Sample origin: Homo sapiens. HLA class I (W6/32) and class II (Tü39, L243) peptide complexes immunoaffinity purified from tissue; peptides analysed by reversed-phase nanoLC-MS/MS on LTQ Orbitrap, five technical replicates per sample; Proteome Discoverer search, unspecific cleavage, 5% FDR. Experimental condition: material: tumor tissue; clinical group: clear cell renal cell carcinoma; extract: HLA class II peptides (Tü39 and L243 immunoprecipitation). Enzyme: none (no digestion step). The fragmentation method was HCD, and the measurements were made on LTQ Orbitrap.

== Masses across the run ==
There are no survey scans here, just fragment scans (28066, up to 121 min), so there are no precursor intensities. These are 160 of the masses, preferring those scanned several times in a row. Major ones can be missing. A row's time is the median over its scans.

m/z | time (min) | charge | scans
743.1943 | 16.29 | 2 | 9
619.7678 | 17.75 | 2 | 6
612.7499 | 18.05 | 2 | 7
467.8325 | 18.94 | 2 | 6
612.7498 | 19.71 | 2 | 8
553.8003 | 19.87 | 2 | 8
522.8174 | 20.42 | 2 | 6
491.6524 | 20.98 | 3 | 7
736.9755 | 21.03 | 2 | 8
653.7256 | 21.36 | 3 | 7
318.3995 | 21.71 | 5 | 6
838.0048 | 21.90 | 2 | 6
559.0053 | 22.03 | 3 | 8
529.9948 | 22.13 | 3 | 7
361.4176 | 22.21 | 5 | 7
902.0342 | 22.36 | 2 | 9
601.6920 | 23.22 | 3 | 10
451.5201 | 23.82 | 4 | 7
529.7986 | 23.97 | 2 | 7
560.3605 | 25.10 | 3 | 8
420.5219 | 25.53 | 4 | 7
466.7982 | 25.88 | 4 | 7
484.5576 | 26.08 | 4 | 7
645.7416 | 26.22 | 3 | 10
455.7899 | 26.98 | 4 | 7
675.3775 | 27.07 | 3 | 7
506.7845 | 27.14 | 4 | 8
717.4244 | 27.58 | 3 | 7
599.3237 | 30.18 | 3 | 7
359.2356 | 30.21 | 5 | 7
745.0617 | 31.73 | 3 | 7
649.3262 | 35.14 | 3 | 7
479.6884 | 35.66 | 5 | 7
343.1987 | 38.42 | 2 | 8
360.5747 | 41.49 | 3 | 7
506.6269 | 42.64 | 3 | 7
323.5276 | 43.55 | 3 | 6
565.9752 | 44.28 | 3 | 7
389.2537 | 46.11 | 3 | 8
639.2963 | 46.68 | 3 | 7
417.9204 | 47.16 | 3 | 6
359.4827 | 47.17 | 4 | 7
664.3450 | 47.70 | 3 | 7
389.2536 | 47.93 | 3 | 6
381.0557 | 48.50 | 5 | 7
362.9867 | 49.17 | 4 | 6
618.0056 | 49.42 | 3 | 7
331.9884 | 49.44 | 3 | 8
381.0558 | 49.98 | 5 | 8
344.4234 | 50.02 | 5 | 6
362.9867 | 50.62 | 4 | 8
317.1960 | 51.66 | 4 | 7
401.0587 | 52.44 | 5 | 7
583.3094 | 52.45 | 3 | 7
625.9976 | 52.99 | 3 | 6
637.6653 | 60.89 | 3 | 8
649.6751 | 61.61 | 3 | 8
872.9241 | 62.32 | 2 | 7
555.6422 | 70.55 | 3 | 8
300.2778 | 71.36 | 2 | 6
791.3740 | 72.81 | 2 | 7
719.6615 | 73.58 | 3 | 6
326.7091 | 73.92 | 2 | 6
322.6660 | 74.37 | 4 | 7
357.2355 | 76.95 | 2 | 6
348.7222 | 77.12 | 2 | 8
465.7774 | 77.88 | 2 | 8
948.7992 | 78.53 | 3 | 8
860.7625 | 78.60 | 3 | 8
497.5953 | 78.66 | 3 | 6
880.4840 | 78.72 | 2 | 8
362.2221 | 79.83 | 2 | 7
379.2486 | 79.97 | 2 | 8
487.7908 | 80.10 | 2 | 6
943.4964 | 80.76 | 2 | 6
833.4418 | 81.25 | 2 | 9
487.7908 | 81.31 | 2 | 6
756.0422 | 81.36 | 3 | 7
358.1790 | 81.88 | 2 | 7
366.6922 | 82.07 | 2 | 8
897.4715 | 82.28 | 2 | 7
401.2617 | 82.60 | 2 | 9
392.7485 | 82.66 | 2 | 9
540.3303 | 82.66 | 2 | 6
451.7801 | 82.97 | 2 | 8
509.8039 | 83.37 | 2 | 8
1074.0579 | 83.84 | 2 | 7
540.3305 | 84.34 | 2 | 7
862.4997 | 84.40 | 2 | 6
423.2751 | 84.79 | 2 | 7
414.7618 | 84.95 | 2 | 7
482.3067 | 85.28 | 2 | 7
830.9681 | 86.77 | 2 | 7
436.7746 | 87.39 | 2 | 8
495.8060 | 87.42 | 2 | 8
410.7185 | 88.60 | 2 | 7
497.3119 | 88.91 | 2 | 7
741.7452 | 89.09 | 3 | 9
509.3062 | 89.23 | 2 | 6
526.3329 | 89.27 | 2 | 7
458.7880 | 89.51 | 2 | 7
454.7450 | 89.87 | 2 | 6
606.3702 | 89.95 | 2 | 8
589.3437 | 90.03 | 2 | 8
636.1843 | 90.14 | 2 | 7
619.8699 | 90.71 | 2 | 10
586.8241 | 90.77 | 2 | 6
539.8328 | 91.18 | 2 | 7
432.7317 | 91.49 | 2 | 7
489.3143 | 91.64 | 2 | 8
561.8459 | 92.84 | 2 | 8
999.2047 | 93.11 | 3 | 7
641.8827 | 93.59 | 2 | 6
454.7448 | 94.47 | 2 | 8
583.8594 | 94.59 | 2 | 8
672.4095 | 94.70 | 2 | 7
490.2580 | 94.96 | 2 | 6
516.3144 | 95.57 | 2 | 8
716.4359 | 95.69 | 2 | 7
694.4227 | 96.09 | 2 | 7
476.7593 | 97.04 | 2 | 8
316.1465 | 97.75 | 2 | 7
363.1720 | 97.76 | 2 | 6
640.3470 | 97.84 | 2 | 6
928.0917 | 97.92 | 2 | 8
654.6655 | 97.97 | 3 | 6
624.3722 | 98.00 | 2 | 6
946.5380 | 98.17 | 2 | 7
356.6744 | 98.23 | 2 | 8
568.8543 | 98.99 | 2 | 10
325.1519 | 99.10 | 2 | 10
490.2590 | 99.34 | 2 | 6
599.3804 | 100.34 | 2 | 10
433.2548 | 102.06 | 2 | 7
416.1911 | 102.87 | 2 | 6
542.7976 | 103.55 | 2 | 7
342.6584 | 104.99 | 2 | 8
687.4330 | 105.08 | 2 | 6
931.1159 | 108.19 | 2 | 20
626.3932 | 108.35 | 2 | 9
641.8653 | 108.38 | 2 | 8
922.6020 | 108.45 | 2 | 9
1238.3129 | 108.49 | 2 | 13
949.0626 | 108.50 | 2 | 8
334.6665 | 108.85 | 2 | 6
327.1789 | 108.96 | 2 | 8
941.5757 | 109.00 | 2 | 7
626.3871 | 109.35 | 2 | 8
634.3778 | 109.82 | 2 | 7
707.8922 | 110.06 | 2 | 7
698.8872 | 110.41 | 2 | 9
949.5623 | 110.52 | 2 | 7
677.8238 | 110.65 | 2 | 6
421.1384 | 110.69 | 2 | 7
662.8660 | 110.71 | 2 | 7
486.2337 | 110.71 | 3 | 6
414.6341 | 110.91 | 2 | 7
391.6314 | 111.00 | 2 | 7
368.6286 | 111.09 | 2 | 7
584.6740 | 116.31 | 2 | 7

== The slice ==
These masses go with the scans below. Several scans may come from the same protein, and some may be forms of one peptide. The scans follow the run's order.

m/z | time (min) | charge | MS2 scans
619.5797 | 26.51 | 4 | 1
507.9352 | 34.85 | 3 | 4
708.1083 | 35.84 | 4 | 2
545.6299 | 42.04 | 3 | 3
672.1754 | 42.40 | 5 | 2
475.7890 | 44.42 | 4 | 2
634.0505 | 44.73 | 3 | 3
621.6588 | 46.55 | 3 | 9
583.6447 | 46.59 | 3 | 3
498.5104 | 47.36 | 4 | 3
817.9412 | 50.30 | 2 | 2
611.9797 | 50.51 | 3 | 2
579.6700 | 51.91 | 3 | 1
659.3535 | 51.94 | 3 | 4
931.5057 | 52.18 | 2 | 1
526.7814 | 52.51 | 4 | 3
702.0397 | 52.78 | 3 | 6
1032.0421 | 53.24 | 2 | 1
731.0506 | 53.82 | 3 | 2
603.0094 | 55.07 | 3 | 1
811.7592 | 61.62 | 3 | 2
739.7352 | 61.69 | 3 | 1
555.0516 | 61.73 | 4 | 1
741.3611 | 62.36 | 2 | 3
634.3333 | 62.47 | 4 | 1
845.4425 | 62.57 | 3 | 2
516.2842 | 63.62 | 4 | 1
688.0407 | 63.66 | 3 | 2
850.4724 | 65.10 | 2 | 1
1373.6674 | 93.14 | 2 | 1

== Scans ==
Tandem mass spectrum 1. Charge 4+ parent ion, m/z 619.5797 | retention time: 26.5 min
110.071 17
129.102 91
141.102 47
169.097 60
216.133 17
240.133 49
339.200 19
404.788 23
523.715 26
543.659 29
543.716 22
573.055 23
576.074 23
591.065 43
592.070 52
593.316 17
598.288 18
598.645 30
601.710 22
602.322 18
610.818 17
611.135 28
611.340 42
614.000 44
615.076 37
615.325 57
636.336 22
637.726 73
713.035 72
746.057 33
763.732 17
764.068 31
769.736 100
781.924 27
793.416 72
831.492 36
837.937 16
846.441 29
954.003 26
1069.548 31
Top hit: PAAVTESKEGTEASASKGLEKKEK
Assignment confidence: high, 90%
Protein: Signal peptide peptidase (HM13, Q8TCT9)
Peak labels: 129.102 (y1-18), 141.102 (a2), 169.097 (b2), 216.133 (int SK), 240.133 (b3), 339.200 (b4), 615.076 (precursor-18^4+), 615.325 (precursor-17^4+), 636.336 (y18^3+), 713.035 (y20^3+), 746.057 (y21^3+), 769.736 (y22^3+), 781.924 (y15^2+), 793.416 (y23^3+), 831.492 (y7), 846.441 (y16^2+), 954.003 (y18^2+)

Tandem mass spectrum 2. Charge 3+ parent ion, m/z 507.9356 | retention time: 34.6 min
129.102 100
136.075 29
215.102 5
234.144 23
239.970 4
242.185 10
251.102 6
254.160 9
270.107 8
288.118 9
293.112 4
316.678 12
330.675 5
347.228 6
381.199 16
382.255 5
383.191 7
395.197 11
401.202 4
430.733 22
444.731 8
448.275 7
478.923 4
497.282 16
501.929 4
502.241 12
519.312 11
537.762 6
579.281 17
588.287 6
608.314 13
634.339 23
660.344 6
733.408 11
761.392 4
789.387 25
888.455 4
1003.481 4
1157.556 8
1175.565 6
Top hit: RPKDYEVDATLKS
Assignment confidence: very high, 99%
Protein: Collagen alpha-2(I) chain (COL1A2, P08123)
Peak labels: 136.075 (imm Y), 215.102 (int VD), 234.144 (y2), 242.185 (int LK), 254.160 (b2), 270.107 (int DAT-18), 288.118 (int DAT), 293.112 (int YE), 330.675 (b5^2+), 347.228 (y3), 382.255 (b3), 395.197 (b6^2+), 401.202 (int DATL), 444.731 (b7^2+), 448.275 (y4), 497.282 (b4), 501.929 (precursor-18^3+), 502.241 (b8^2+), 519.312 (y5), 537.762 (b9^2+), 579.281 (b10-18^2+), 588.287 (b10^2+), 634.339 (y6), 660.344 (b5), 733.408 (y7), 761.392 (precursor^2+), 789.387 (b6), 888.455 (b7), 1003.481 (b8), 1157.556 (b10-18), 1175.565 (b10)

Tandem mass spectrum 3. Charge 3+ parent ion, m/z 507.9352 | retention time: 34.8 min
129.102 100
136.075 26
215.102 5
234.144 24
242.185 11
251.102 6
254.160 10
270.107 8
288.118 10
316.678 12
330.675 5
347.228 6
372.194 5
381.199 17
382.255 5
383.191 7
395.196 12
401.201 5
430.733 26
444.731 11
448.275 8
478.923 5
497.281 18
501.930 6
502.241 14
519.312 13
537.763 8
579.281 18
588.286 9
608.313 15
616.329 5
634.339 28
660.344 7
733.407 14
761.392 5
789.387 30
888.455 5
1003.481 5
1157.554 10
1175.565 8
The same precursor as scan 2 and at about the same time. The peaks in common include scan 2's b10, b10^2+, y2, y3, y4, y5, y6 and y7.
Top hit: RPKDYEVDATLKS
Assignment confidence: very high, 99%
Protein: Collagen alpha-2(I) chain (COL1A2, P08123)
Peak labels: 136.075 (imm Y), 215.102 (int VD), 234.144 (y2), 242.185 (int LK), 254.160 (b2), 270.107 (int DAT-18), 288.118 (int DAT), 330.675 (b5^2+), 347.228 (y3), 382.255 (b3), 395.196 (b6^2+), 401.201 (int DATL), 444.731 (b7^2+), 448.275 (y4), 497.281 (b4), 501.930 (precursor-18^3+), 502.241 (b8^2+), 519.312 (y5), 537.763 (b9^2+), 579.281 (b10-18^2+), 588.286 (b10^2+), 616.329 (y6-18), 634.339 (y6), 660.344 (b5), 733.407 (y7), 761.392 (precursor^2+), 789.387 (b6), 888.455 (b7), 1003.481 (b8), 1157.554 (b10-18), 1175.565 (b10)

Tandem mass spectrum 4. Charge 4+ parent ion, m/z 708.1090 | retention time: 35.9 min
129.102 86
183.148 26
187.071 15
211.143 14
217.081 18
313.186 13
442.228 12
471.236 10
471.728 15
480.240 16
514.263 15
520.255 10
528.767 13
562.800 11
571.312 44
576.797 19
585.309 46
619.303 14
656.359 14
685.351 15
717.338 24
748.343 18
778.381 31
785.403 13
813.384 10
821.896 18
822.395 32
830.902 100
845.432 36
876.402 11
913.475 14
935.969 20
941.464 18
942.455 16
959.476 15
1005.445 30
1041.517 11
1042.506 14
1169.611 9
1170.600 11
Top hit: M(ox)EEPINKRLFEKYLKDESGFKDP
Assignment confidence: low, 40%
Other possibilities: anything else [low, 60%]
Protein: Cell division cycle protein 16 homolog (CDC16, Q13042), if the peptide is right
Peak labels: 778.381 (y13^2+), 1005.445 (y9-17)

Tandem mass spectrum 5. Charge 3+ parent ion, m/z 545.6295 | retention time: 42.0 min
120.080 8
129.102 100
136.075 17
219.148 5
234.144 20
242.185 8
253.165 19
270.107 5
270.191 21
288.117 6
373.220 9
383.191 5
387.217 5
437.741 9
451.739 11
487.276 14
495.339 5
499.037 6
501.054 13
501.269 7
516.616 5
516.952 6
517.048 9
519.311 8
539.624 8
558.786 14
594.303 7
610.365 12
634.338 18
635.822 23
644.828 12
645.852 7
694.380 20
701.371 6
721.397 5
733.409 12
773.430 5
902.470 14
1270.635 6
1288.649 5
Compared with scan 2, the neutral mass is about 113.08 Da heavier. Shared peaks include that scan's y2, y5, y6 and y7. Shifted by that mass, divided by the ion's charge: that scan's b3 to 495.339 (b4 here), b4 to 610.365 (b5 here), b5 to 773.430 (b6 here), b5^2+ to 387.217 (b6^2+ here), b6 to 902.470 (b7 here).
Top hit: LRPKDYEVDATLKS
Assignment confidence: very high, 99%
Protein: Collagen alpha-2(I) chain (COL1A2, P08123)
Peak labels: 136.075 (imm Y), 234.144 (y2), 242.185 (int LK), 253.165 (b2-17), 270.107 (int DAT-18), 270.191 (b2), 288.117 (int DAT), 387.217 (b6^2+), 451.739 (b7^2+), 495.339 (b4), 501.269 (b8^2+), 519.311 (y5), 539.624 (precursor-18^3+), 558.786 (b9^2+), 594.303 (b10^2+), 610.365 (b5), 634.338 (y6), 635.822 (b11-18^2+), 644.828 (b11^2+), 701.371 (b12^2+), 733.409 (y7), 773.430 (b6), 902.470 (b7), 1270.635 (b11-18), 1288.649 (b11)

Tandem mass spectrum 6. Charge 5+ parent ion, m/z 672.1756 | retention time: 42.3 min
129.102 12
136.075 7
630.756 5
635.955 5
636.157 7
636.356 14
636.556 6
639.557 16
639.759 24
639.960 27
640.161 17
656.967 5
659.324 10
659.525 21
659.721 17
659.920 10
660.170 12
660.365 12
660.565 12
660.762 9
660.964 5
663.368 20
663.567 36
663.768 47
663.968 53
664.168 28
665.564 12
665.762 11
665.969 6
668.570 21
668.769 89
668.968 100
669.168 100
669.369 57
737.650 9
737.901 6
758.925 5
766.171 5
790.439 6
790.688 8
Top hit: no peptide assigned

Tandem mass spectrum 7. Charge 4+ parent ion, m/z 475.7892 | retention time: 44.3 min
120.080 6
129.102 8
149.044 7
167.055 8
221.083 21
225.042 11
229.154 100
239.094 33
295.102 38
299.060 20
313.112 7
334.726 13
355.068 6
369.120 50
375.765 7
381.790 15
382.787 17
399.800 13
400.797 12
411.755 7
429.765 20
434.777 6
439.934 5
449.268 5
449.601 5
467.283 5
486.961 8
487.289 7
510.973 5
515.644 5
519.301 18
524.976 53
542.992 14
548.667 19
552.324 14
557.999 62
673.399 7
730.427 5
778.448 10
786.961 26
Top hit: NIRHRRGEKVVINVPI
Assignment confidence: high, 90%
Protein: Glutamate--cysteine ligase catalytic subunit (GCLC, P48506)
Peak labels: 229.154 (y2), 449.268 (b11^3+), 449.601 (b11^3+ isotope), 486.961 (b12^3+), 524.976 (b13^3+), 557.999 (b14^3+), 673.399 (b11^2+), 778.448 (b13-17^2+), 786.961 (b13^2+)

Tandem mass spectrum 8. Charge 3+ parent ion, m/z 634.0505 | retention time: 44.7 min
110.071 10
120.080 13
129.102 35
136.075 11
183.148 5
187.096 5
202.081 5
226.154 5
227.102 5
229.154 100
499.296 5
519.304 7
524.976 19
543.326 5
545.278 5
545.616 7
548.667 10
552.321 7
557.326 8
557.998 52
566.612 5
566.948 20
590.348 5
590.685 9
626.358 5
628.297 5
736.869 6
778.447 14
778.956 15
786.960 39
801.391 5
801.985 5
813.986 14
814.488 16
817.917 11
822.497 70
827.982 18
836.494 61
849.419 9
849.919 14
Top hit: NIRHRRGEKVVINVPI
Assignment confidence: low, 60%
Other possibilities: anything else [low, 40%]
Protein: Glutamate--cysteine ligase catalytic subunit (GCLC, P48506), if the peptide is right
Peak labels: 110.071 (imm H), 229.154 (y2), 778.447 (b13-17^2+), 786.960 (b13^2+), 827.982 (b14-17^2+), 836.494 (b14^2+)

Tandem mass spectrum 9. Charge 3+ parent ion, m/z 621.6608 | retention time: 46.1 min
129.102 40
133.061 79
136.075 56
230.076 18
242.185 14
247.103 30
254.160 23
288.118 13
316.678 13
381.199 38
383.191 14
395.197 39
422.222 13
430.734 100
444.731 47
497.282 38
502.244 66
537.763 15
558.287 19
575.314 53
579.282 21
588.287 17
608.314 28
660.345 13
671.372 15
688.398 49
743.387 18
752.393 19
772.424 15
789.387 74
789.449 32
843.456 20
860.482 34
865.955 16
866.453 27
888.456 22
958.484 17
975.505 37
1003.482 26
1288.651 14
Relative to scan 2, this peptide measures about 341.18 Da heavier. Recurring here: scan 2's b6, b6^2+, b7, b7^2+, b8, b8^2+, b9^2+ and b10^2+. Shifted by that mass: scan 2's y2 to 575.314 (y5 here), y3 to 688.398 (y6 here), y4 to 789.449 (y7 here), y5 to 860.482 (y8 here), y6 to 975.505 (y9 here).
Top hit: RPKDYEVDATLKSLNN
Assignment confidence: very high, 99%
Protein: Collagen alpha-2(I) chain (COL1A2, P08123)
Peak labels: 133.061 (y1), 136.075 (imm Y), 230.076 (y2-17), 242.185 (int LK), 247.103 (y2), 254.160 (b2), 288.118 (int DAT), 395.197 (b6^2+), 444.731 (b7^2+), 497.282 (b4), 502.244 (b8^2+), 537.763 (b9^2+), 558.287 (y5-17), 575.314 (y5), 579.282 (b10-18^2+), 588.287 (b10^2+), 660.345 (b5), 671.372 (y6-17), 688.398 (y6), 743.387 (b13-18^2+), 752.393 (b13^2+), 772.424 (y7-17), 789.387 (b6), 789.449 (y7), 843.456 (y8-17), 860.482 (y8), 865.955 (b15^2+), 866.453 (b15^2+ isotope), 888.456 (b7), 958.484 (y9-17), 975.505 (y9), 1003.482 (b8), 1288.651 (b11)

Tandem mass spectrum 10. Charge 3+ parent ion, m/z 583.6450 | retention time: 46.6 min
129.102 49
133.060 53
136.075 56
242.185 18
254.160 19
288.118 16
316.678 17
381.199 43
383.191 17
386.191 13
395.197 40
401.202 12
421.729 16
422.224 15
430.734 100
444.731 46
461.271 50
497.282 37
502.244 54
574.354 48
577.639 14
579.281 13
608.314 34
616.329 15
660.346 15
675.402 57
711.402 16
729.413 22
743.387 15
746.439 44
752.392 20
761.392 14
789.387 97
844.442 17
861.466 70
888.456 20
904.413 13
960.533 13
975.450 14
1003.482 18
Against scan 9, the neutral mass is about 114.05 Da lighter. Recurring here: scan 9's b6, b6^2+, b7, b7^2+, b8, b8^2+, b13^2+ and y1. Shifted by that mass: that scan's y5 to 461.271 (y4 here), y6 to 574.354 (y5 here), y7 to 675.402 (y6 here), y8 to 746.439 (y7 here), y9 to 861.466 (y8 here).
Top hit: RPKDYEVDATLKSLN
Assignment confidence: very high, 99%
Protein: Collagen alpha-2(I) chain (COL1A2, P08123)
Peak labels: 133.060 (y1), 136.075 (imm Y), 242.185 (int LK), 254.160 (b2), 288.118 (int DAT), 386.191 (b6-18^2+), 395.197 (b6^2+), 401.202 (int DATL), 444.731 (b7^2+), 461.271 (y4), 497.282 (b4), 502.244 (b8^2+), 574.354 (y5), 577.639 (precursor-18^3+), 579.281 (b10-18^2+), 660.346 (b5), 675.402 (y6), 729.413 (y7-17), 743.387 (b13-18^2+), 746.439 (y7), 752.392 (b13^2+), 761.392 (a6), 789.387 (b6), 844.442 (y8-17), 861.466 (y8), 888.456 (b7), 960.533 (y9), 1003.482 (b8)

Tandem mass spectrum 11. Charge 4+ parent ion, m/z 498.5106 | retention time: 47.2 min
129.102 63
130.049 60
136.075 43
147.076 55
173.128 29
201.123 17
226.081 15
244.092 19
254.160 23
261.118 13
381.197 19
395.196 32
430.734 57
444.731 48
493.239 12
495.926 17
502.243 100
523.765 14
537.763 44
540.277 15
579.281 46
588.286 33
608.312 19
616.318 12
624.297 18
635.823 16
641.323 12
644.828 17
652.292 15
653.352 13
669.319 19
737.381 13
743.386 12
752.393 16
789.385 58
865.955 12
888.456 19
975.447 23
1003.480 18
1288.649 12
Compared with scan 9, the neutral mass is about 128.05 Da heavier. Shared peaks include that scan's b7^2+, b8, b8^2+, b9^2+, b10^2+, b11, b13^2+ and b15^2+. Moved by the same mass: scan 9's y1 to 261.118 (y2 here).
Top hit: RPKDYEVDATLKSLNNQ
Assignment confidence: very high, 99%
Protein: Collagen alpha-2(I) chain (COL1A2, P08123)
Peak labels: 130.049 (y1-17), 136.075 (imm Y), 147.076 (y1), 173.128 (int SL-28), 201.123 (int SL), 244.092 (y2-17), 254.160 (b2), 261.118 (y2), 395.196 (b6^2+), 444.731 (b7^2+), 493.239 (b8-18^2+), 502.243 (b8^2+), 537.763 (b9^2+), 579.281 (b10-18^2+), 588.286 (b10^2+), 635.823 (b11-18^2+), 644.828 (b11^2+), 743.386 (b13-18^2+), 752.393 (b13^2+), 789.385 (b6), 865.955 (b15^2+), 888.456 (b7), 1003.480 (b8), 1288.649 (b11)

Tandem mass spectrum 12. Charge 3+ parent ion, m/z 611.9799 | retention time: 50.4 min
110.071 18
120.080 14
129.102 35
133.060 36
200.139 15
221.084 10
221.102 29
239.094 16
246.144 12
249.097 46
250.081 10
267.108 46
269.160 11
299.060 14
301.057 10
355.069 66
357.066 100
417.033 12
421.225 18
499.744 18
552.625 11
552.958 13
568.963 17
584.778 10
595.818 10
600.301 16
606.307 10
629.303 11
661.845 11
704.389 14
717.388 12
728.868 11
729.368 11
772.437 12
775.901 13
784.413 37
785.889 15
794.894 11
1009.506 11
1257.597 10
Top hit: EHGIRFFETSAKANIN
Assignment confidence: high, 90%
Protein: Ras-related protein Rab-10 (RAB10, P61026)
Peak labels: 110.071 (imm H), 120.080 (imm F), 133.060 (y1), 200.139 (int AK), 246.144 (y2), 249.097 (b2-18), 267.108 (b2), 499.744 (b8-18^2+), 568.963 (y15^3+), 606.307 (precursor-17^3+), 629.303 (b11-18^2+), 717.388 (y7), 728.868 (b13-18^2+), 729.368 (b13-18^2+ isotope), 775.901 (y14-17^2+), 784.413 (y14^2+), 785.889 (b14-18^2+), 794.894 (b14^2+), 1257.597 (b11-18)

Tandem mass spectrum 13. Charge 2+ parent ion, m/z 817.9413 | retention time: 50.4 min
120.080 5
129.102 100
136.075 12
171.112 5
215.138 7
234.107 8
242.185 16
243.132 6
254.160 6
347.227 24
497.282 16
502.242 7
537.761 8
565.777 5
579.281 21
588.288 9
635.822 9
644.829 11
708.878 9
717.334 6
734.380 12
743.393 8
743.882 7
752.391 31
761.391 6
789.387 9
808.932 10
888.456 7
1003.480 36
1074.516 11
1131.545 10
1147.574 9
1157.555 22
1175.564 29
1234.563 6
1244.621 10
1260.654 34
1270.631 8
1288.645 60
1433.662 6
Against scan 2, the neutral mass is about 113.08 Da heavier. Shared peaks include scan 2's b4, b6, b7, b8, b8^2+, b9^2+, b10 and b10^2+. Moved by the same mass: that scan's y2 to 347.227 (y3 here).
Top hit: RPKDYEVDATLKSL
Assignment confidence: very high, 99%
Protein: Collagen alpha-2(I) chain (COL1A2, P08123)
Peak labels: 136.075 (imm Y), 215.138 (int TL), 242.185 (int LK), 254.160 (b2), 347.227 (y3), 497.282 (b4), 502.242 (b8^2+), 537.761 (b9^2+), 579.281 (b10-18^2+), 588.288 (b10^2+), 635.822 (b11-18^2+), 644.829 (b11^2+), 708.878 (b12^2+), 743.393 (b13-18^2+), 743.882 (b13-17^2+), 752.391 (b13^2+), 761.391 (a6), 789.387 (b6), 808.932 (precursor-18^2+), 888.456 (b7), 1003.480 (b8), 1074.516 (b9), 1147.574 (a10), 1157.555 (b10-18), 1175.564 (b10), 1260.654 (a11), 1270.631 (b11-18), 1288.645 (b11)

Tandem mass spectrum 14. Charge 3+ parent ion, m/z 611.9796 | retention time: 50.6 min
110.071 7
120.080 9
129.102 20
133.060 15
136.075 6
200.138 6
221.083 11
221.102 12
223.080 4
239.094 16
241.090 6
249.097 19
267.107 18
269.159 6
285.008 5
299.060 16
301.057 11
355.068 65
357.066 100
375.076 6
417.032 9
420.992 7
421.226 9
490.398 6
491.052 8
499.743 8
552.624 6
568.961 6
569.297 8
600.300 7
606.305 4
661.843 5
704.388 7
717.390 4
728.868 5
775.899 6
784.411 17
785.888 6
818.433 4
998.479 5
Same precursor as scan 12 and at about the same time. Shared peaks include scan 12's b2, y1, y7, y14^2+ and y15^3+.
Top hit: EHGIRFFETSAKANIN
Assignment confidence: high, 90%
Protein: Ras-related protein Rab-10 (RAB10, P61026)
Peak labels: 110.071 (imm H), 120.080 (imm F), 133.060 (y1), 249.097 (b2-18), 267.107 (b2), 499.743 (b8-18^2+), 568.961 (y15^3+), 569.297 (y15^3+ isotope), 606.305 (precursor-17^3+), 717.390 (y7), 728.868 (b13-18^2+), 775.899 (y14-17^2+), 784.411 (y14^2+), 785.888 (b14-18^2+), 818.433 (y8), 998.479 (b8-18)

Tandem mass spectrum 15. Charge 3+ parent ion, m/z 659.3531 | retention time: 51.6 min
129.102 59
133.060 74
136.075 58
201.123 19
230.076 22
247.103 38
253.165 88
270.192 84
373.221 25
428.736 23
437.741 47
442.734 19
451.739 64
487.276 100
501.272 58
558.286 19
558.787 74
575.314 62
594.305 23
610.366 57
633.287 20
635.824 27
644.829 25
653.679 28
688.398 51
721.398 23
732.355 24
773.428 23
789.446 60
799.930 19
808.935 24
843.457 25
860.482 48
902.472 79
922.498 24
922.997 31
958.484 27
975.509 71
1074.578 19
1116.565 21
Against scan 9, this peptide measures about 113.08 Da heavier. Recurring here: that scan's y1, y2, y5, y6, y7, y8 and y9. Shifted by that mass, divided by the ion's charge: scan 9's b4 to 610.366 (b5 here), b5 to 773.428 (b6 here), b6 to 902.472 (b7 here), b6^2+ to 451.739 (b7^2+ here), b7^2+ to 501.272 (b8^2+ here).
Top hit: LRPKDYEVDATLKSLNN
Assignment confidence: very high, 99%
Protein: Collagen alpha-2(I) chain (COL1A2, P08123)
Peak labels: 133.060 (y1), 136.075 (imm Y), 201.123 (int SL), 230.076 (y2-17), 247.103 (y2), 253.165 (b2-17), 270.192 (b2), 442.734 (b7-18^2+), 451.739 (b7^2+), 501.272 (b8^2+), 558.286 (y5-17), 558.787 (b9^2+), 575.314 (y5), 594.305 (b10^2+), 610.366 (b5), 633.287 (int PKDYE), 635.824 (b11-18^2+), 644.829 (b11^2+), 653.679 (precursor-17^3+), 688.398 (y6), 732.355 (y13-18^2+), 773.428 (b6), 789.446 (y7), 799.930 (b14-18^2+), 808.935 (b14^2+), 843.457 (y8-17), 860.482 (y8), 902.472 (b7), 922.498 (b16^2+), 922.997 (b16^2+ isotope), 958.484 (y9-17), 975.509 (y9), 1074.578 (y10), 1116.565 (b9)

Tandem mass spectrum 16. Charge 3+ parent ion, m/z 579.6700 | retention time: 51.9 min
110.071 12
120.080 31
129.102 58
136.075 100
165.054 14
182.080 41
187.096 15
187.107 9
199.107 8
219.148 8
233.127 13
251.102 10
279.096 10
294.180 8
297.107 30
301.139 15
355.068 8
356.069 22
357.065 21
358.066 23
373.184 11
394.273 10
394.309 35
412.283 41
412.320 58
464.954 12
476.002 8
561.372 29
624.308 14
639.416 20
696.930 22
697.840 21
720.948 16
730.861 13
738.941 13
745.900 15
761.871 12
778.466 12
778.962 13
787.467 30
Top hit: YPTIKILKKGQAVDY
Assignment confidence: high, 90%
Protein: Protein disulfide-isomerase A4 (PDIA4, P13667)
Peak labels: 136.075 (imm Y), 182.080 (y1), 233.127 (a2), 279.096 (y2-18), 297.107 (y2), 720.948 (b13^2+), 738.941 (y13^2+), 778.466 (b14^2+), 778.962 (b14^2+ isotope), 787.467 (y14^2+)

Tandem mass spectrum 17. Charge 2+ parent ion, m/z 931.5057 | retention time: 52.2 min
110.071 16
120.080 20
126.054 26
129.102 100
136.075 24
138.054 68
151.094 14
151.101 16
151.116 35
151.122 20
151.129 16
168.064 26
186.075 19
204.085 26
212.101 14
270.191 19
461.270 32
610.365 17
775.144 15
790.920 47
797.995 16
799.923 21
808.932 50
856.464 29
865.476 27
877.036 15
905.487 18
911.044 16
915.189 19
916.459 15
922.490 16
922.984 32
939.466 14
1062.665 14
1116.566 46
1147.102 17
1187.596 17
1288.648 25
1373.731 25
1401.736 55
Compared with scan 10, the neutral mass is about 113.08 Da heavier. Shared peaks include that scan's y4. Shifted by that mass, divided by the ion's charge: scan 10's b4 to 610.365 (b5 here), b8 to 1116.566 (b9 here), b13^2+ to 808.932 (b14^2+ here).
Top hit: LRPKDYEVDATLKSLN
Assignment confidence: very high, 99%
Protein: Collagen alpha-2(I) chain (COL1A2, P08123)
Peak labels: 136.075 (imm Y), 270.191 (b2), 461.270 (y4), 610.365 (b5), 799.923 (b14-18^2+), 808.932 (b14^2+), 856.464 (b15-18^2+), 865.476 (b15^2+), 922.490 (precursor-18^2+), 922.984 (precursor-17^2+), 1116.566 (b9), 1187.596 (b10), 1288.648 (b11), 1373.731 (a12), 1401.736 (b12)

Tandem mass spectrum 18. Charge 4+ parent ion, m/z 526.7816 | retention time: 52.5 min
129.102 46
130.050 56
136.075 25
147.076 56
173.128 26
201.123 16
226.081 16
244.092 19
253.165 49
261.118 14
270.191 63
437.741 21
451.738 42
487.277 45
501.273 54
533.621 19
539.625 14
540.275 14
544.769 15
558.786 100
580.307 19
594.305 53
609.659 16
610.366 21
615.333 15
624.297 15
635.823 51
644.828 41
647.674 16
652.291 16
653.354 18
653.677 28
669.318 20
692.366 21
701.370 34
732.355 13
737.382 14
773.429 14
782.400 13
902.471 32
Against scan 11, the neutral mass is about 113.08 Da heavier. The peaks in common include that scan's y1 and y2. Moved by the same mass, divided by the ion's charge: scan 11's b6 to 902.471 (b7 here), b6^2+ to 451.738 (b7^2+ here), b7^2+ to 501.273 (b8^2+ here), b8^2+ to 558.786 (b9^2+ here), b9^2+ to 594.305 (b10^2+ here).
Top hit: LRPKDYEVDATLKSLNNQ
Assignment confidence: very high, 99%
Protein: Collagen alpha-2(I) chain (COL1A2, P08123)
Peak labels: 130.050 (y1-17), 136.075 (imm Y), 147.076 (y1), 173.128 (int SL-28), 201.123 (int SL), 244.092 (y2-17), 253.165 (b2-17), 261.118 (y2), 270.191 (b2), 451.738 (b7^2+), 501.273 (b8^2+), 539.625 (b14^3+), 558.786 (b9^2+), 594.305 (b10^2+), 610.366 (b5), 615.333 (b16^3+), 635.823 (b11-18^2+), 644.828 (b11^2+), 653.354 (b17^3+), 692.366 (b12-18^2+), 701.370 (b12^2+), 732.355 (int PKDYEV), 773.429 (b6), 902.471 (b7)

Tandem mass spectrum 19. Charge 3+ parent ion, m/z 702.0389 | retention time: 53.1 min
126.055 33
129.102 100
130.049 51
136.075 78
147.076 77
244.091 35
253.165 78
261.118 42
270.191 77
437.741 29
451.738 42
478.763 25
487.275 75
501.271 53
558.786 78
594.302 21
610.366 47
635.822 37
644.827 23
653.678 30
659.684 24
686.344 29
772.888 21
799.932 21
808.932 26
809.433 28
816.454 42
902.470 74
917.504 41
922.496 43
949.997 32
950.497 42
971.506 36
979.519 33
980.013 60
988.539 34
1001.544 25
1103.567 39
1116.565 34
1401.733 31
The same neutral mass as scan 18, at another charge. Shared peaks include scan 18's b7, b7^2+, b8^2+, b9^2+, b10^2+, b11^2+, y1 and y2.
Top hit: LRPKDYEVDATLKSLNNQ
Assignment confidence: very high, 99%
Protein: Collagen alpha-2(I) chain (COL1A2, P08123)
Peak labels: 130.049 (y1-17), 136.075 (imm Y), 147.076 (y1), 244.091 (y2-17), 253.165 (b2-17), 261.118 (y2), 270.191 (b2), 451.738 (b7^2+), 501.271 (b8^2+), 558.786 (b9^2+), 594.302 (b10^2+), 610.366 (b5), 635.822 (b11-18^2+), 644.827 (b11^2+), 686.344 (y6-17), 799.932 (b14-18^2+), 808.932 (b14^2+), 809.433 (b14^2+ isotope), 816.454 (y7), 902.470 (b7), 917.504 (y8), 922.496 (b16^2+), 971.506 (y9-17), 979.519 (b17^2+), 980.013 (b17^2+ isotope), 988.539 (y9), 1001.544 (b8), 1103.567 (y10), 1116.565 (b9), 1401.733 (b12)

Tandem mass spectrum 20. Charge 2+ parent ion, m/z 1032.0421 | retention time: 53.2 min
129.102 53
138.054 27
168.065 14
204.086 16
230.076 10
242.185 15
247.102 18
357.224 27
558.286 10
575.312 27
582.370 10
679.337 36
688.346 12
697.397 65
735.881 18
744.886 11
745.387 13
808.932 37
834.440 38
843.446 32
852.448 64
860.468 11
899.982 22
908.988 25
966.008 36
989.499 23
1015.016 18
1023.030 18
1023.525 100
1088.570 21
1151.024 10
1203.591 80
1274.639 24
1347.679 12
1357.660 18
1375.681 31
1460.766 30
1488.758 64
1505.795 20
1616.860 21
Relative to scan 15, the neutral mass is about 87.03 Da heavier. The peaks in common include that scan's y2 and y5. Moved by the same mass, divided by the ion's charge: that scan's b2 to 357.224 (b3 here), b5 to 697.397 (b6 here), b7 to 989.499 (b8 here), b9 to 1203.591 (b10 here), b11^2+ to 688.346 (b12^2+ here).
Top hit: SLRPKDYEVDATLKSLNN
Assignment confidence: very high, 99%
Protein: Collagen alpha-2(I) chain (COL1A2, P08123)
Peak labels: 230.076 (y2-17), 242.185 (int LK), 247.102 (y2), 357.224 (b3), 558.286 (y5-17), 575.312 (y5), 582.370 (b5), 679.337 (b12-18^2+), 688.346 (b12^2+), 697.397 (b6), 735.881 (b13-18^2+), 744.886 (b13^2+), 745.387 (b13^2+ isotope), 808.932 (b14^2+), 852.448 (b15^2+), 899.982 (b16-18^2+), 908.988 (b16^2+), 966.008 (b17^2+), 989.499 (b8), 1023.030 (precursor-18^2+), 1023.525 (precursor-17^2+), 1088.570 (b9), 1203.591 (b10), 1274.639 (b11), 1347.679 (a12), 1357.660 (b12-18), 1375.681 (b12), 1460.766 (a13), 1488.758 (b13), 1616.860 (b14)

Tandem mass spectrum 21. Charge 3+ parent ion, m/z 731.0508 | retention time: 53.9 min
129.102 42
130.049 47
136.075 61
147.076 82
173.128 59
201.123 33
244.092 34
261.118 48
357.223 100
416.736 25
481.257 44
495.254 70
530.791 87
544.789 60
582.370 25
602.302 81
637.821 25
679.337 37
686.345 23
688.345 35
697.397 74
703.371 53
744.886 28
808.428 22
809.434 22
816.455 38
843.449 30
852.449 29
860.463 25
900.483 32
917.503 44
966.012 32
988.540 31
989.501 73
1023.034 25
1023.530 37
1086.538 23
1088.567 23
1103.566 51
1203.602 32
Against scan 18, this peptide measures about 87.03 Da heavier. Shared peaks include that scan's y1 and y2. Shifted by that mass, divided by the ion's charge: that scan's b2 to 357.223 (b3 here), b5 to 697.397 (b6 here), b6 to 860.463 (b7 here), b7 to 989.501 (b8 here), b7^2+ to 495.254 (b8^2+ here).
Top hit: SLRPKDYEVDATLKSLNNQ
Assignment confidence: very high, 99%
Protein: Collagen alpha-2(I) chain (COL1A2, P08123)
Peak labels: 130.049 (y1-17), 136.075 (imm Y), 147.076 (y1), 173.128 (a2), 201.123 (b2), 244.092 (y2-17), 261.118 (y2), 357.223 (b3), 495.254 (b8^2+), 544.789 (b9^2+), 582.370 (b5), 602.302 (b10^2+), 637.821 (b11^2+), 679.337 (b12-18^2+), 686.345 (y6-17), 688.345 (b12^2+), 697.397 (b6), 703.371 (y6), 744.886 (b13^2+), 816.455 (y7), 852.449 (b15^2+), 860.463 (b7), 900.483 (y8-17), 917.503 (y8), 966.012 (b17^2+), 988.540 (y9), 989.501 (b8), 1023.034 (b18^2+), 1023.530 (b18^2+ isotope), 1086.538 (y10-17), 1088.567 (b9), 1103.566 (y10), 1203.602 (b10)

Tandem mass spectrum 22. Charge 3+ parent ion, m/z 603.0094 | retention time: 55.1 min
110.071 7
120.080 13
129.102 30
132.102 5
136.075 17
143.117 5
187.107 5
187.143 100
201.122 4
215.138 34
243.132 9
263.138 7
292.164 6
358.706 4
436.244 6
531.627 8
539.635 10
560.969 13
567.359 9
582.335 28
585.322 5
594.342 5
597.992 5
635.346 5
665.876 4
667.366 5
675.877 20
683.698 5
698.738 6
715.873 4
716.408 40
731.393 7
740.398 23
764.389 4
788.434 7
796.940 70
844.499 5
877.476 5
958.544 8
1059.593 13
Top hit: TIIEYKTNKPSRLPF
Assignment confidence: very high, 99%
Protein: Collagen alpha-2(I) chain (COL1A2, P08123)
Peak labels: 120.080 (imm F), 136.075 (imm Y), 187.143 (a2), 215.138 (b2), 243.132 (int IE), 263.138 (y2), 292.164 (int YK), 358.706 (y6^2+), 531.627 (y13^3+), 594.342 (y10^2+), 667.366 (y11-17^2+), 675.877 (y11^2+), 716.408 (y6), 731.393 (b6-17), 740.398 (y12^2+), 788.434 (y13-17^2+), 796.940 (y13^2+), 844.499 (y7), 958.544 (y8), 1059.593 (y9)

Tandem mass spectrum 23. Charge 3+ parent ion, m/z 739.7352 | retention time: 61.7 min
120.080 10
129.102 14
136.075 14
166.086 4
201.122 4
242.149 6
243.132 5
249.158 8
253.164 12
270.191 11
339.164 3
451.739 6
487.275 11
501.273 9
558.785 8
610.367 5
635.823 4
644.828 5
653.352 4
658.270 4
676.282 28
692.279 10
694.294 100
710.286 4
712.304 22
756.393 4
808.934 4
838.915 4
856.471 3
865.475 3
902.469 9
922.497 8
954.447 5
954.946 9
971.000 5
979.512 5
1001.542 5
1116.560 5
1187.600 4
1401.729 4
Against scan 18, the neutral mass is about 113.09 Da heavier. Shared peaks include scan 18's b2, b5, b7, b7^2+, b8^2+, b9^2+ and b11^2+.
Top hit: LRPKDYEVDATLKSLNNQI
Assignment confidence: very high, 99%
Protein: Collagen alpha-2(I) chain (COL1A2, P08123)
Peak labels: 136.075 (imm Y), 242.149 (y2-18), 243.132 (y2-17), 253.164 (b2-17), 270.191 (b2), 451.739 (b7^2+), 501.273 (b8^2+), 558.785 (b9^2+), 610.367 (b5), 635.823 (b11-18^2+), 644.828 (b11^2+), 756.393 (b6-17), 808.934 (b14^2+), 856.471 (b15-18^2+), 865.475 (b15^2+), 902.469 (b7), 922.497 (b16^2+), 971.000 (b17-17^2+), 979.512 (b17^2+), 1001.542 (b8), 1116.560 (b9), 1187.600 (b10), 1401.729 (b12)

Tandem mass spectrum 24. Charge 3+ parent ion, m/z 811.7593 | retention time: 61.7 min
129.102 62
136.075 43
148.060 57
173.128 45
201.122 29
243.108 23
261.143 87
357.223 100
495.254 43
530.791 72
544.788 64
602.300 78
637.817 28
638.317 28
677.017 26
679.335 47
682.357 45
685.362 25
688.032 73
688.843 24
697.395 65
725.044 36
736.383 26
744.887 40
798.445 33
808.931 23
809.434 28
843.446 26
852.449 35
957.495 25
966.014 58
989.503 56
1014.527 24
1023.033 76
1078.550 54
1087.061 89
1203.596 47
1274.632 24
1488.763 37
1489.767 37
Against scan 21, the neutral mass is about 242.13 Da heavier. Recurring here: scan 21's b9^2+, b10, b10^2+, b11^2+, b13^2+, b15^2+, b17^2+ and b18^2+.
Top hit: SLRPKDYEVDATLKSLNNQIE
Assignment confidence: very high, 99%
Protein: Collagen alpha-2(I) chain (COL1A2, P08123)
Peak labels: 136.075 (imm Y), 148.060 (y1), 173.128 (a2), 201.122 (b2), 243.108 (int NQ), 261.143 (y2), 357.223 (b3), 495.254 (b8^2+), 544.788 (b9^2+), 602.300 (b10^2+), 637.817 (b11^2+), 638.317 (b11^2+ isotope), 679.335 (b12-18^2+), 697.395 (b6), 744.887 (b13^2+), 808.931 (b14^2+), 809.434 (b14^2+ isotope), 852.449 (b15^2+), 957.495 (b17-17^2+), 966.014 (b17^2+), 989.503 (b8), 1014.527 (b18-17^2+), 1023.033 (b18^2+), 1078.550 (b19-17^2+), 1087.061 (b19^2+), 1203.596 (b10), 1274.632 (b11), 1488.763 (b13), 1489.767 (b13 isotope)

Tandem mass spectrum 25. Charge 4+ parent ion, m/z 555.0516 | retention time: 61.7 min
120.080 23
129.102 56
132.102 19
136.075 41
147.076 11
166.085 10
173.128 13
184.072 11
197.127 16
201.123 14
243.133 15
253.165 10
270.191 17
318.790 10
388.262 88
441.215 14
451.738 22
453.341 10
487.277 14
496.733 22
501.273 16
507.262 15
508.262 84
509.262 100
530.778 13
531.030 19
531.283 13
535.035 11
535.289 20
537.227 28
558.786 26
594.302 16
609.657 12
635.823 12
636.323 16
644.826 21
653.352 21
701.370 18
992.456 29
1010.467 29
Same neutral mass as scan 23, at another charge and at about the same time. Recurring here: scan 23's b2, b7^2+, b8^2+, b9^2+ and b11^2+.
Top hit: LRPKDYEVDATLKSLNNQI
Assignment confidence: very high, 99%
Protein: Collagen alpha-2(I) chain (COL1A2, P08123)
Peak labels: 132.102 (y1), 136.075 (imm Y), 243.133 (y2-17), 253.165 (b2-17), 270.191 (b2), 451.738 (b7^2+), 501.273 (b8^2+), 558.786 (b9^2+), 594.302 (b10^2+), 635.823 (b11-18^2+), 636.323 (b11-18^2+ isotope), 644.826 (b11^2+), 653.352 (b17^3+), 701.370 (b12^2+)

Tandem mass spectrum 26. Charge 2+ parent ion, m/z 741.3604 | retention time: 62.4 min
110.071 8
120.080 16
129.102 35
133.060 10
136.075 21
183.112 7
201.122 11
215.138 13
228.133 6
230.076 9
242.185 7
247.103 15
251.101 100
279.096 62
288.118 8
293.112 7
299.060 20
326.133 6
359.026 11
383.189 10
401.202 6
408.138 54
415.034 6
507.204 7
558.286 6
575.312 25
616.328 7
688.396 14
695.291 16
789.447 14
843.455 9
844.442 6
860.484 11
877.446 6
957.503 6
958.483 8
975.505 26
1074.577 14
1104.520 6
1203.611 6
Relative to scan 9, this peptide measures about 381.25 Da lighter. The peaks in common include scan 9's y1, y2, y5, y6, y7, y8 and y9. Shifted by that mass: scan 9's b5 to 279.096 (b2 here), b6 to 408.138 (b3 here), b7 to 507.204 (b4 here).
Top hit: DYEVDATLKSLNN
Assignment confidence: very high, 99%
Protein: Collagen alpha-2(I) chain (COL1A2, P08123)
Peak labels: 133.060 (y1), 136.075 (imm Y), 183.112 (int SL-18), 201.122 (int SL), 215.138 (int TL), 228.133 (int LN), 230.076 (y2-17), 242.185 (int LK), 247.103 (y2), 251.101 (a2), 279.096 (b2), 288.118 (int DAT), 293.112 (int YE), 401.202 (int DATL), 408.138 (b3), 507.204 (b4), 558.286 (y5-17), 575.312 (y5), 688.396 (y6), 789.447 (y7), 843.455 (y8-17), 860.484 (y8), 957.503 (y9-18), 958.483 (y9-17), 975.505 (y9), 1074.577 (y10), 1104.520 (b10-18), 1203.611 (y11)

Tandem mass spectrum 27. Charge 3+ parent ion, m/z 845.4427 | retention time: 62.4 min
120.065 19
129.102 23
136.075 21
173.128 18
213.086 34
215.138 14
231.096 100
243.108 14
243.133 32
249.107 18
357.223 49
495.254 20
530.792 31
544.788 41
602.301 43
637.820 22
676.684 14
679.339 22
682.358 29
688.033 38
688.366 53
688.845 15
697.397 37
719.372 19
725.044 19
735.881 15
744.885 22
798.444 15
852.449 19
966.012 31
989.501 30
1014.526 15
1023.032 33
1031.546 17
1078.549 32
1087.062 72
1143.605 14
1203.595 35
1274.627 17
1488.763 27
Against scan 24, the neutral mass is about 101.05 Da heavier. Shared peaks include scan 24's b11, b11^2+, b13, b13^2+, b15^2+, b17^2+, b18^2+ and b19^2+. Moved by the same mass: that scan's y1 to 249.107 (y2 here).
Top hit: SLRPKDYEVDATLKSLNNQIET
Assignment confidence: very high, 99%
Protein: Collagen alpha-2(I) chain (COL1A2, P08123)
Peak labels: 120.065 (y1), 136.075 (imm Y), 173.128 (a2), 215.138 (int TL), 231.096 (y2-18), 243.108 (int NQ), 243.133 (int IE), 249.107 (y2), 357.223 (b3), 495.254 (b8^2+), 544.788 (b9^2+), 602.301 (b10^2+), 637.820 (b11^2+), 679.339 (b12-18^2+), 697.397 (b6), 735.881 (b13-18^2+), 744.885 (b13^2+), 852.449 (b15^2+), 966.012 (b17^2+), 989.501 (b8), 1014.526 (b18-17^2+), 1023.032 (b18^2+), 1078.549 (b19-17^2+), 1087.062 (b19^2+), 1143.605 (b20^2+), 1203.595 (b10), 1274.627 (b11), 1488.763 (b13)

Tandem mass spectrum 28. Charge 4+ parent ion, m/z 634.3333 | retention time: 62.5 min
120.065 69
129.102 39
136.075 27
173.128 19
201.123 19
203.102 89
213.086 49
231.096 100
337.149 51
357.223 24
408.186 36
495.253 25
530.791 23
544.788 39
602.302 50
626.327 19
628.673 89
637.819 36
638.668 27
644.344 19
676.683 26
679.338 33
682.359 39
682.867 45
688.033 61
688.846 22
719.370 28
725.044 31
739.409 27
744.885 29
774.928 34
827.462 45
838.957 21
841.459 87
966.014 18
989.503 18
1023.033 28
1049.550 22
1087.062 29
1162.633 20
Same neutral mass as scan 27, in a different charge state and at about the same time. Shared peaks include that scan's b9^2+, b10^2+, b11^2+, b13^2+, b17^2+, b18^2+, b19^2+ and y1.
Top hit: SLRPKDYEVDATLKSLNNQIET
Assignment confidence: very high, 99%
Protein: Collagen alpha-2(I) chain (COL1A2, P08123)
Peak labels: 120.065 (y1), 136.075 (imm Y), 173.128 (a2), 201.123 (b2), 231.096 (y2-18), 357.223 (b3), 495.253 (b8^2+), 544.788 (b9^2+), 602.302 (b10^2+), 637.819 (b11^2+), 644.344 (b17^3+), 679.338 (b12-18^2+), 682.359 (b18^3+), 725.044 (b19^3+), 744.885 (b13^2+), 966.014 (b17^2+), 989.503 (b8), 1023.033 (b18^2+), 1087.062 (b19^2+)

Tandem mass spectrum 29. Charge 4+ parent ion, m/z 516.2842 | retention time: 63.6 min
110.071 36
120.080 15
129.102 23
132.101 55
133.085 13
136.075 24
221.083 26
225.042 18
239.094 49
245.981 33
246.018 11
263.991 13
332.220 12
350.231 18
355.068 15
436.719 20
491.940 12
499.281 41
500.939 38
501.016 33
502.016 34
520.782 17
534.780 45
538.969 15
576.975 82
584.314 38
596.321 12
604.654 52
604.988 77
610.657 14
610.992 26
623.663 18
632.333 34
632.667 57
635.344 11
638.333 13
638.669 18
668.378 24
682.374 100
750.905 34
Top hit: PRDSPRYPVVPVHLDTTI
Assignment confidence: high, 90%
Protein: Eosinophil cationic protein (RNASE3, P12724)
Peak labels: 110.071 (imm H), 132.101 (y1), 136.075 (imm Y), 436.719 (b7^2+), 500.939 (b13^3+), 534.780 (b9^2+), 576.975 (b15^3+), 584.314 (b10^2+), 610.657 (b16^3+), 610.992 (b16^3+ isotope), 682.374 (b12^2+), 750.905 (b13^2+)

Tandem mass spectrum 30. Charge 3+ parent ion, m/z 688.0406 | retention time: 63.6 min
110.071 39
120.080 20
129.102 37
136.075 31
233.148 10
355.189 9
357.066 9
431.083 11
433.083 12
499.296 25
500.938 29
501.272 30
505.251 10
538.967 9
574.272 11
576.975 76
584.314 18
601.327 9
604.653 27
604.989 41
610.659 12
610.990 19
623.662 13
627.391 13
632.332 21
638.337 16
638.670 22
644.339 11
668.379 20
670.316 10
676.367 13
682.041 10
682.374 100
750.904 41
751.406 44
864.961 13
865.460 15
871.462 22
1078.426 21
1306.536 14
The same neutral mass as scan 29, in a different charge state and at about the same time. The peaks in common include that scan's b10^2+, b12^2+ and b13^2+.
Top hit: PRDSPRYPVVPVHLDTTI
Assignment confidence: high, 90%
Protein: Eosinophil cationic protein (RNASE3, P12724)
Peak labels: 110.071 (imm H), 136.075 (imm Y), 233.148 (y2), 355.189 (b6^2+), 584.314 (b10^2+), 682.041 (precursor-18^3+), 682.374 (b12^2+), 750.904 (b13^2+), 751.406 (b13^2+ isotope), 864.961 (b15^2+), 865.460 (b15^2+ isotope)

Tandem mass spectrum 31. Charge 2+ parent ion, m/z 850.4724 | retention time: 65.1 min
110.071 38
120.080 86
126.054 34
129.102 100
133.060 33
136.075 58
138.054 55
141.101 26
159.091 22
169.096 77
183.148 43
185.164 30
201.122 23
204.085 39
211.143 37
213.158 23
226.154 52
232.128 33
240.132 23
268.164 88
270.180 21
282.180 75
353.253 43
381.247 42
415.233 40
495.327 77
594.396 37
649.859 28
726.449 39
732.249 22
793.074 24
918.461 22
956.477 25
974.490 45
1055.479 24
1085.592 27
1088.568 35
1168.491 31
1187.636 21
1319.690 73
Top hit: IPAVFSGNTSPKVAVVN
Assignment confidence: very high, 98%
Protein: Ras-associated and pleckstrin homology domains-containing protein 1 (RAPH1, Q70E73)
Peak labels: 120.080 (imm F), 133.060 (y1), 183.148 (a2), 211.143 (b2), 232.128 (y2), 268.164 (int PAV), 270.180 (int VAV), 282.180 (b3), 353.253 (a4), 381.247 (b4), 415.233 (int PAVF), 495.327 (int PKVAV), 594.396 (int PKVAVV), 649.859 (b13^2+), 726.449 (y7), 956.477 (b10-18), 974.490 (b10), 1085.592 (y11), 1319.690 (y13)

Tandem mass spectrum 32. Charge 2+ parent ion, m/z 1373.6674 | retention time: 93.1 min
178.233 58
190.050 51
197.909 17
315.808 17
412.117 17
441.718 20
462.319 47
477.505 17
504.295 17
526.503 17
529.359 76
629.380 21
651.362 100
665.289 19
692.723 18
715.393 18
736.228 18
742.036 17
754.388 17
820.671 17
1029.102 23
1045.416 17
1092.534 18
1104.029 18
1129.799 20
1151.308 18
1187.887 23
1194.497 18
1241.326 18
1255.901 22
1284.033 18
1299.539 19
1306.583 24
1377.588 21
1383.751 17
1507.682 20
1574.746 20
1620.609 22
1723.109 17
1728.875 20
Top hit: unknown

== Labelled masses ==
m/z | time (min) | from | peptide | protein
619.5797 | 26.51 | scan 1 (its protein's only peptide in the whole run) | PAAVTESKEGTEASASKGLEKKEK | HM13 (rests on one peptide)
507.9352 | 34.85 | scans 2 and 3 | RPKDYEVDATLKS | COL1A2
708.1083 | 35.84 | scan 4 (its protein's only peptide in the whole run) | M(ox)EEPINKRLFEKYLKDESGFKDP (only a guess) | CDC16, if the peptide is right (rests on one peptide)
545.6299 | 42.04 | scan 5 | LRPKDYEVDATLKS | COL1A2
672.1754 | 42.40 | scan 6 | no label | -
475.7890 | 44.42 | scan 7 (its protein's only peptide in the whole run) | NIRHRRGEKVVINVPI | GCLC (rests on one peptide)
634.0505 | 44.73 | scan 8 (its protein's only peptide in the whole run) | NIRHRRGEKVVINVPI (uncertain) | GCLC, if the peptide is right (rests on one peptide)
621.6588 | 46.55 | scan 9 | RPKDYEVDATLKSLNN | COL1A2
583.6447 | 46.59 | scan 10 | RPKDYEVDATLKSLN | COL1A2
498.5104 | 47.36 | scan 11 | RPKDYEVDATLKSLNNQ | COL1A2
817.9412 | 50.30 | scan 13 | RPKDYEVDATLKSL | COL1A2
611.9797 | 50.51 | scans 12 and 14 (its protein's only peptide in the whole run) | EHGIRFFETSAKANIN | RAB10 (rests on one peptide)
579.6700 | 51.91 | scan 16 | YPTIKILKKGQAVDY | PDIA4
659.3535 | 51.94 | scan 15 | LRPKDYEVDATLKSLNN | COL1A2
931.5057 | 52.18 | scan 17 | LRPKDYEVDATLKSLN | COL1A2
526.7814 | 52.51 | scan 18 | LRPKDYEVDATLKSLNNQ | COL1A2
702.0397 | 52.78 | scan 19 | LRPKDYEVDATLKSLNNQ | COL1A2
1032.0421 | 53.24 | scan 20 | SLRPKDYEVDATLKSLNN | COL1A2
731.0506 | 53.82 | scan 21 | SLRPKDYEVDATLKSLNNQ | COL1A2
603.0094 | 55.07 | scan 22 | TIIEYKTNKPSRLPF | COL1A2
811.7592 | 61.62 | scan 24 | SLRPKDYEVDATLKSLNNQIE | COL1A2
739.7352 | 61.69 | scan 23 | LRPKDYEVDATLKSLNNQI | COL1A2
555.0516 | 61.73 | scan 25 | LRPKDYEVDATLKSLNNQI | COL1A2
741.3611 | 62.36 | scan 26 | DYEVDATLKSLNN | COL1A2
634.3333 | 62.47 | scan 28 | SLRPKDYEVDATLKSLNNQIET | COL1A2
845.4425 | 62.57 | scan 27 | SLRPKDYEVDATLKSLNNQIET | COL1A2
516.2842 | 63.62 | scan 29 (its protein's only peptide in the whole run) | PRDSPRYPVVPVHLDTTI | RNASE3 (rests on one peptide)
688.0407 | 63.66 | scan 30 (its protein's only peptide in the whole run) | PRDSPRYPVVPVHLDTTI | RNASE3 (rests on one peptide)
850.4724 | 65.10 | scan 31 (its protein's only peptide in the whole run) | IPAVFSGNTSPKVAVVN | RAPH1 (rests on one peptide)
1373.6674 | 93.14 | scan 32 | no label | -

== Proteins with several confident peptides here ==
- Scans 2, 3, 5, 9, 10, 11, 13, 15, 17, 18, 19, 20, 21, 22, 23, 24, 25, 26, 27 and 28: 16 peptides of Collagen alpha-2(I) chain (COL1A2, P08123). These scans cover residues 1127-1148 and 1327-1341 of its 1366 residues.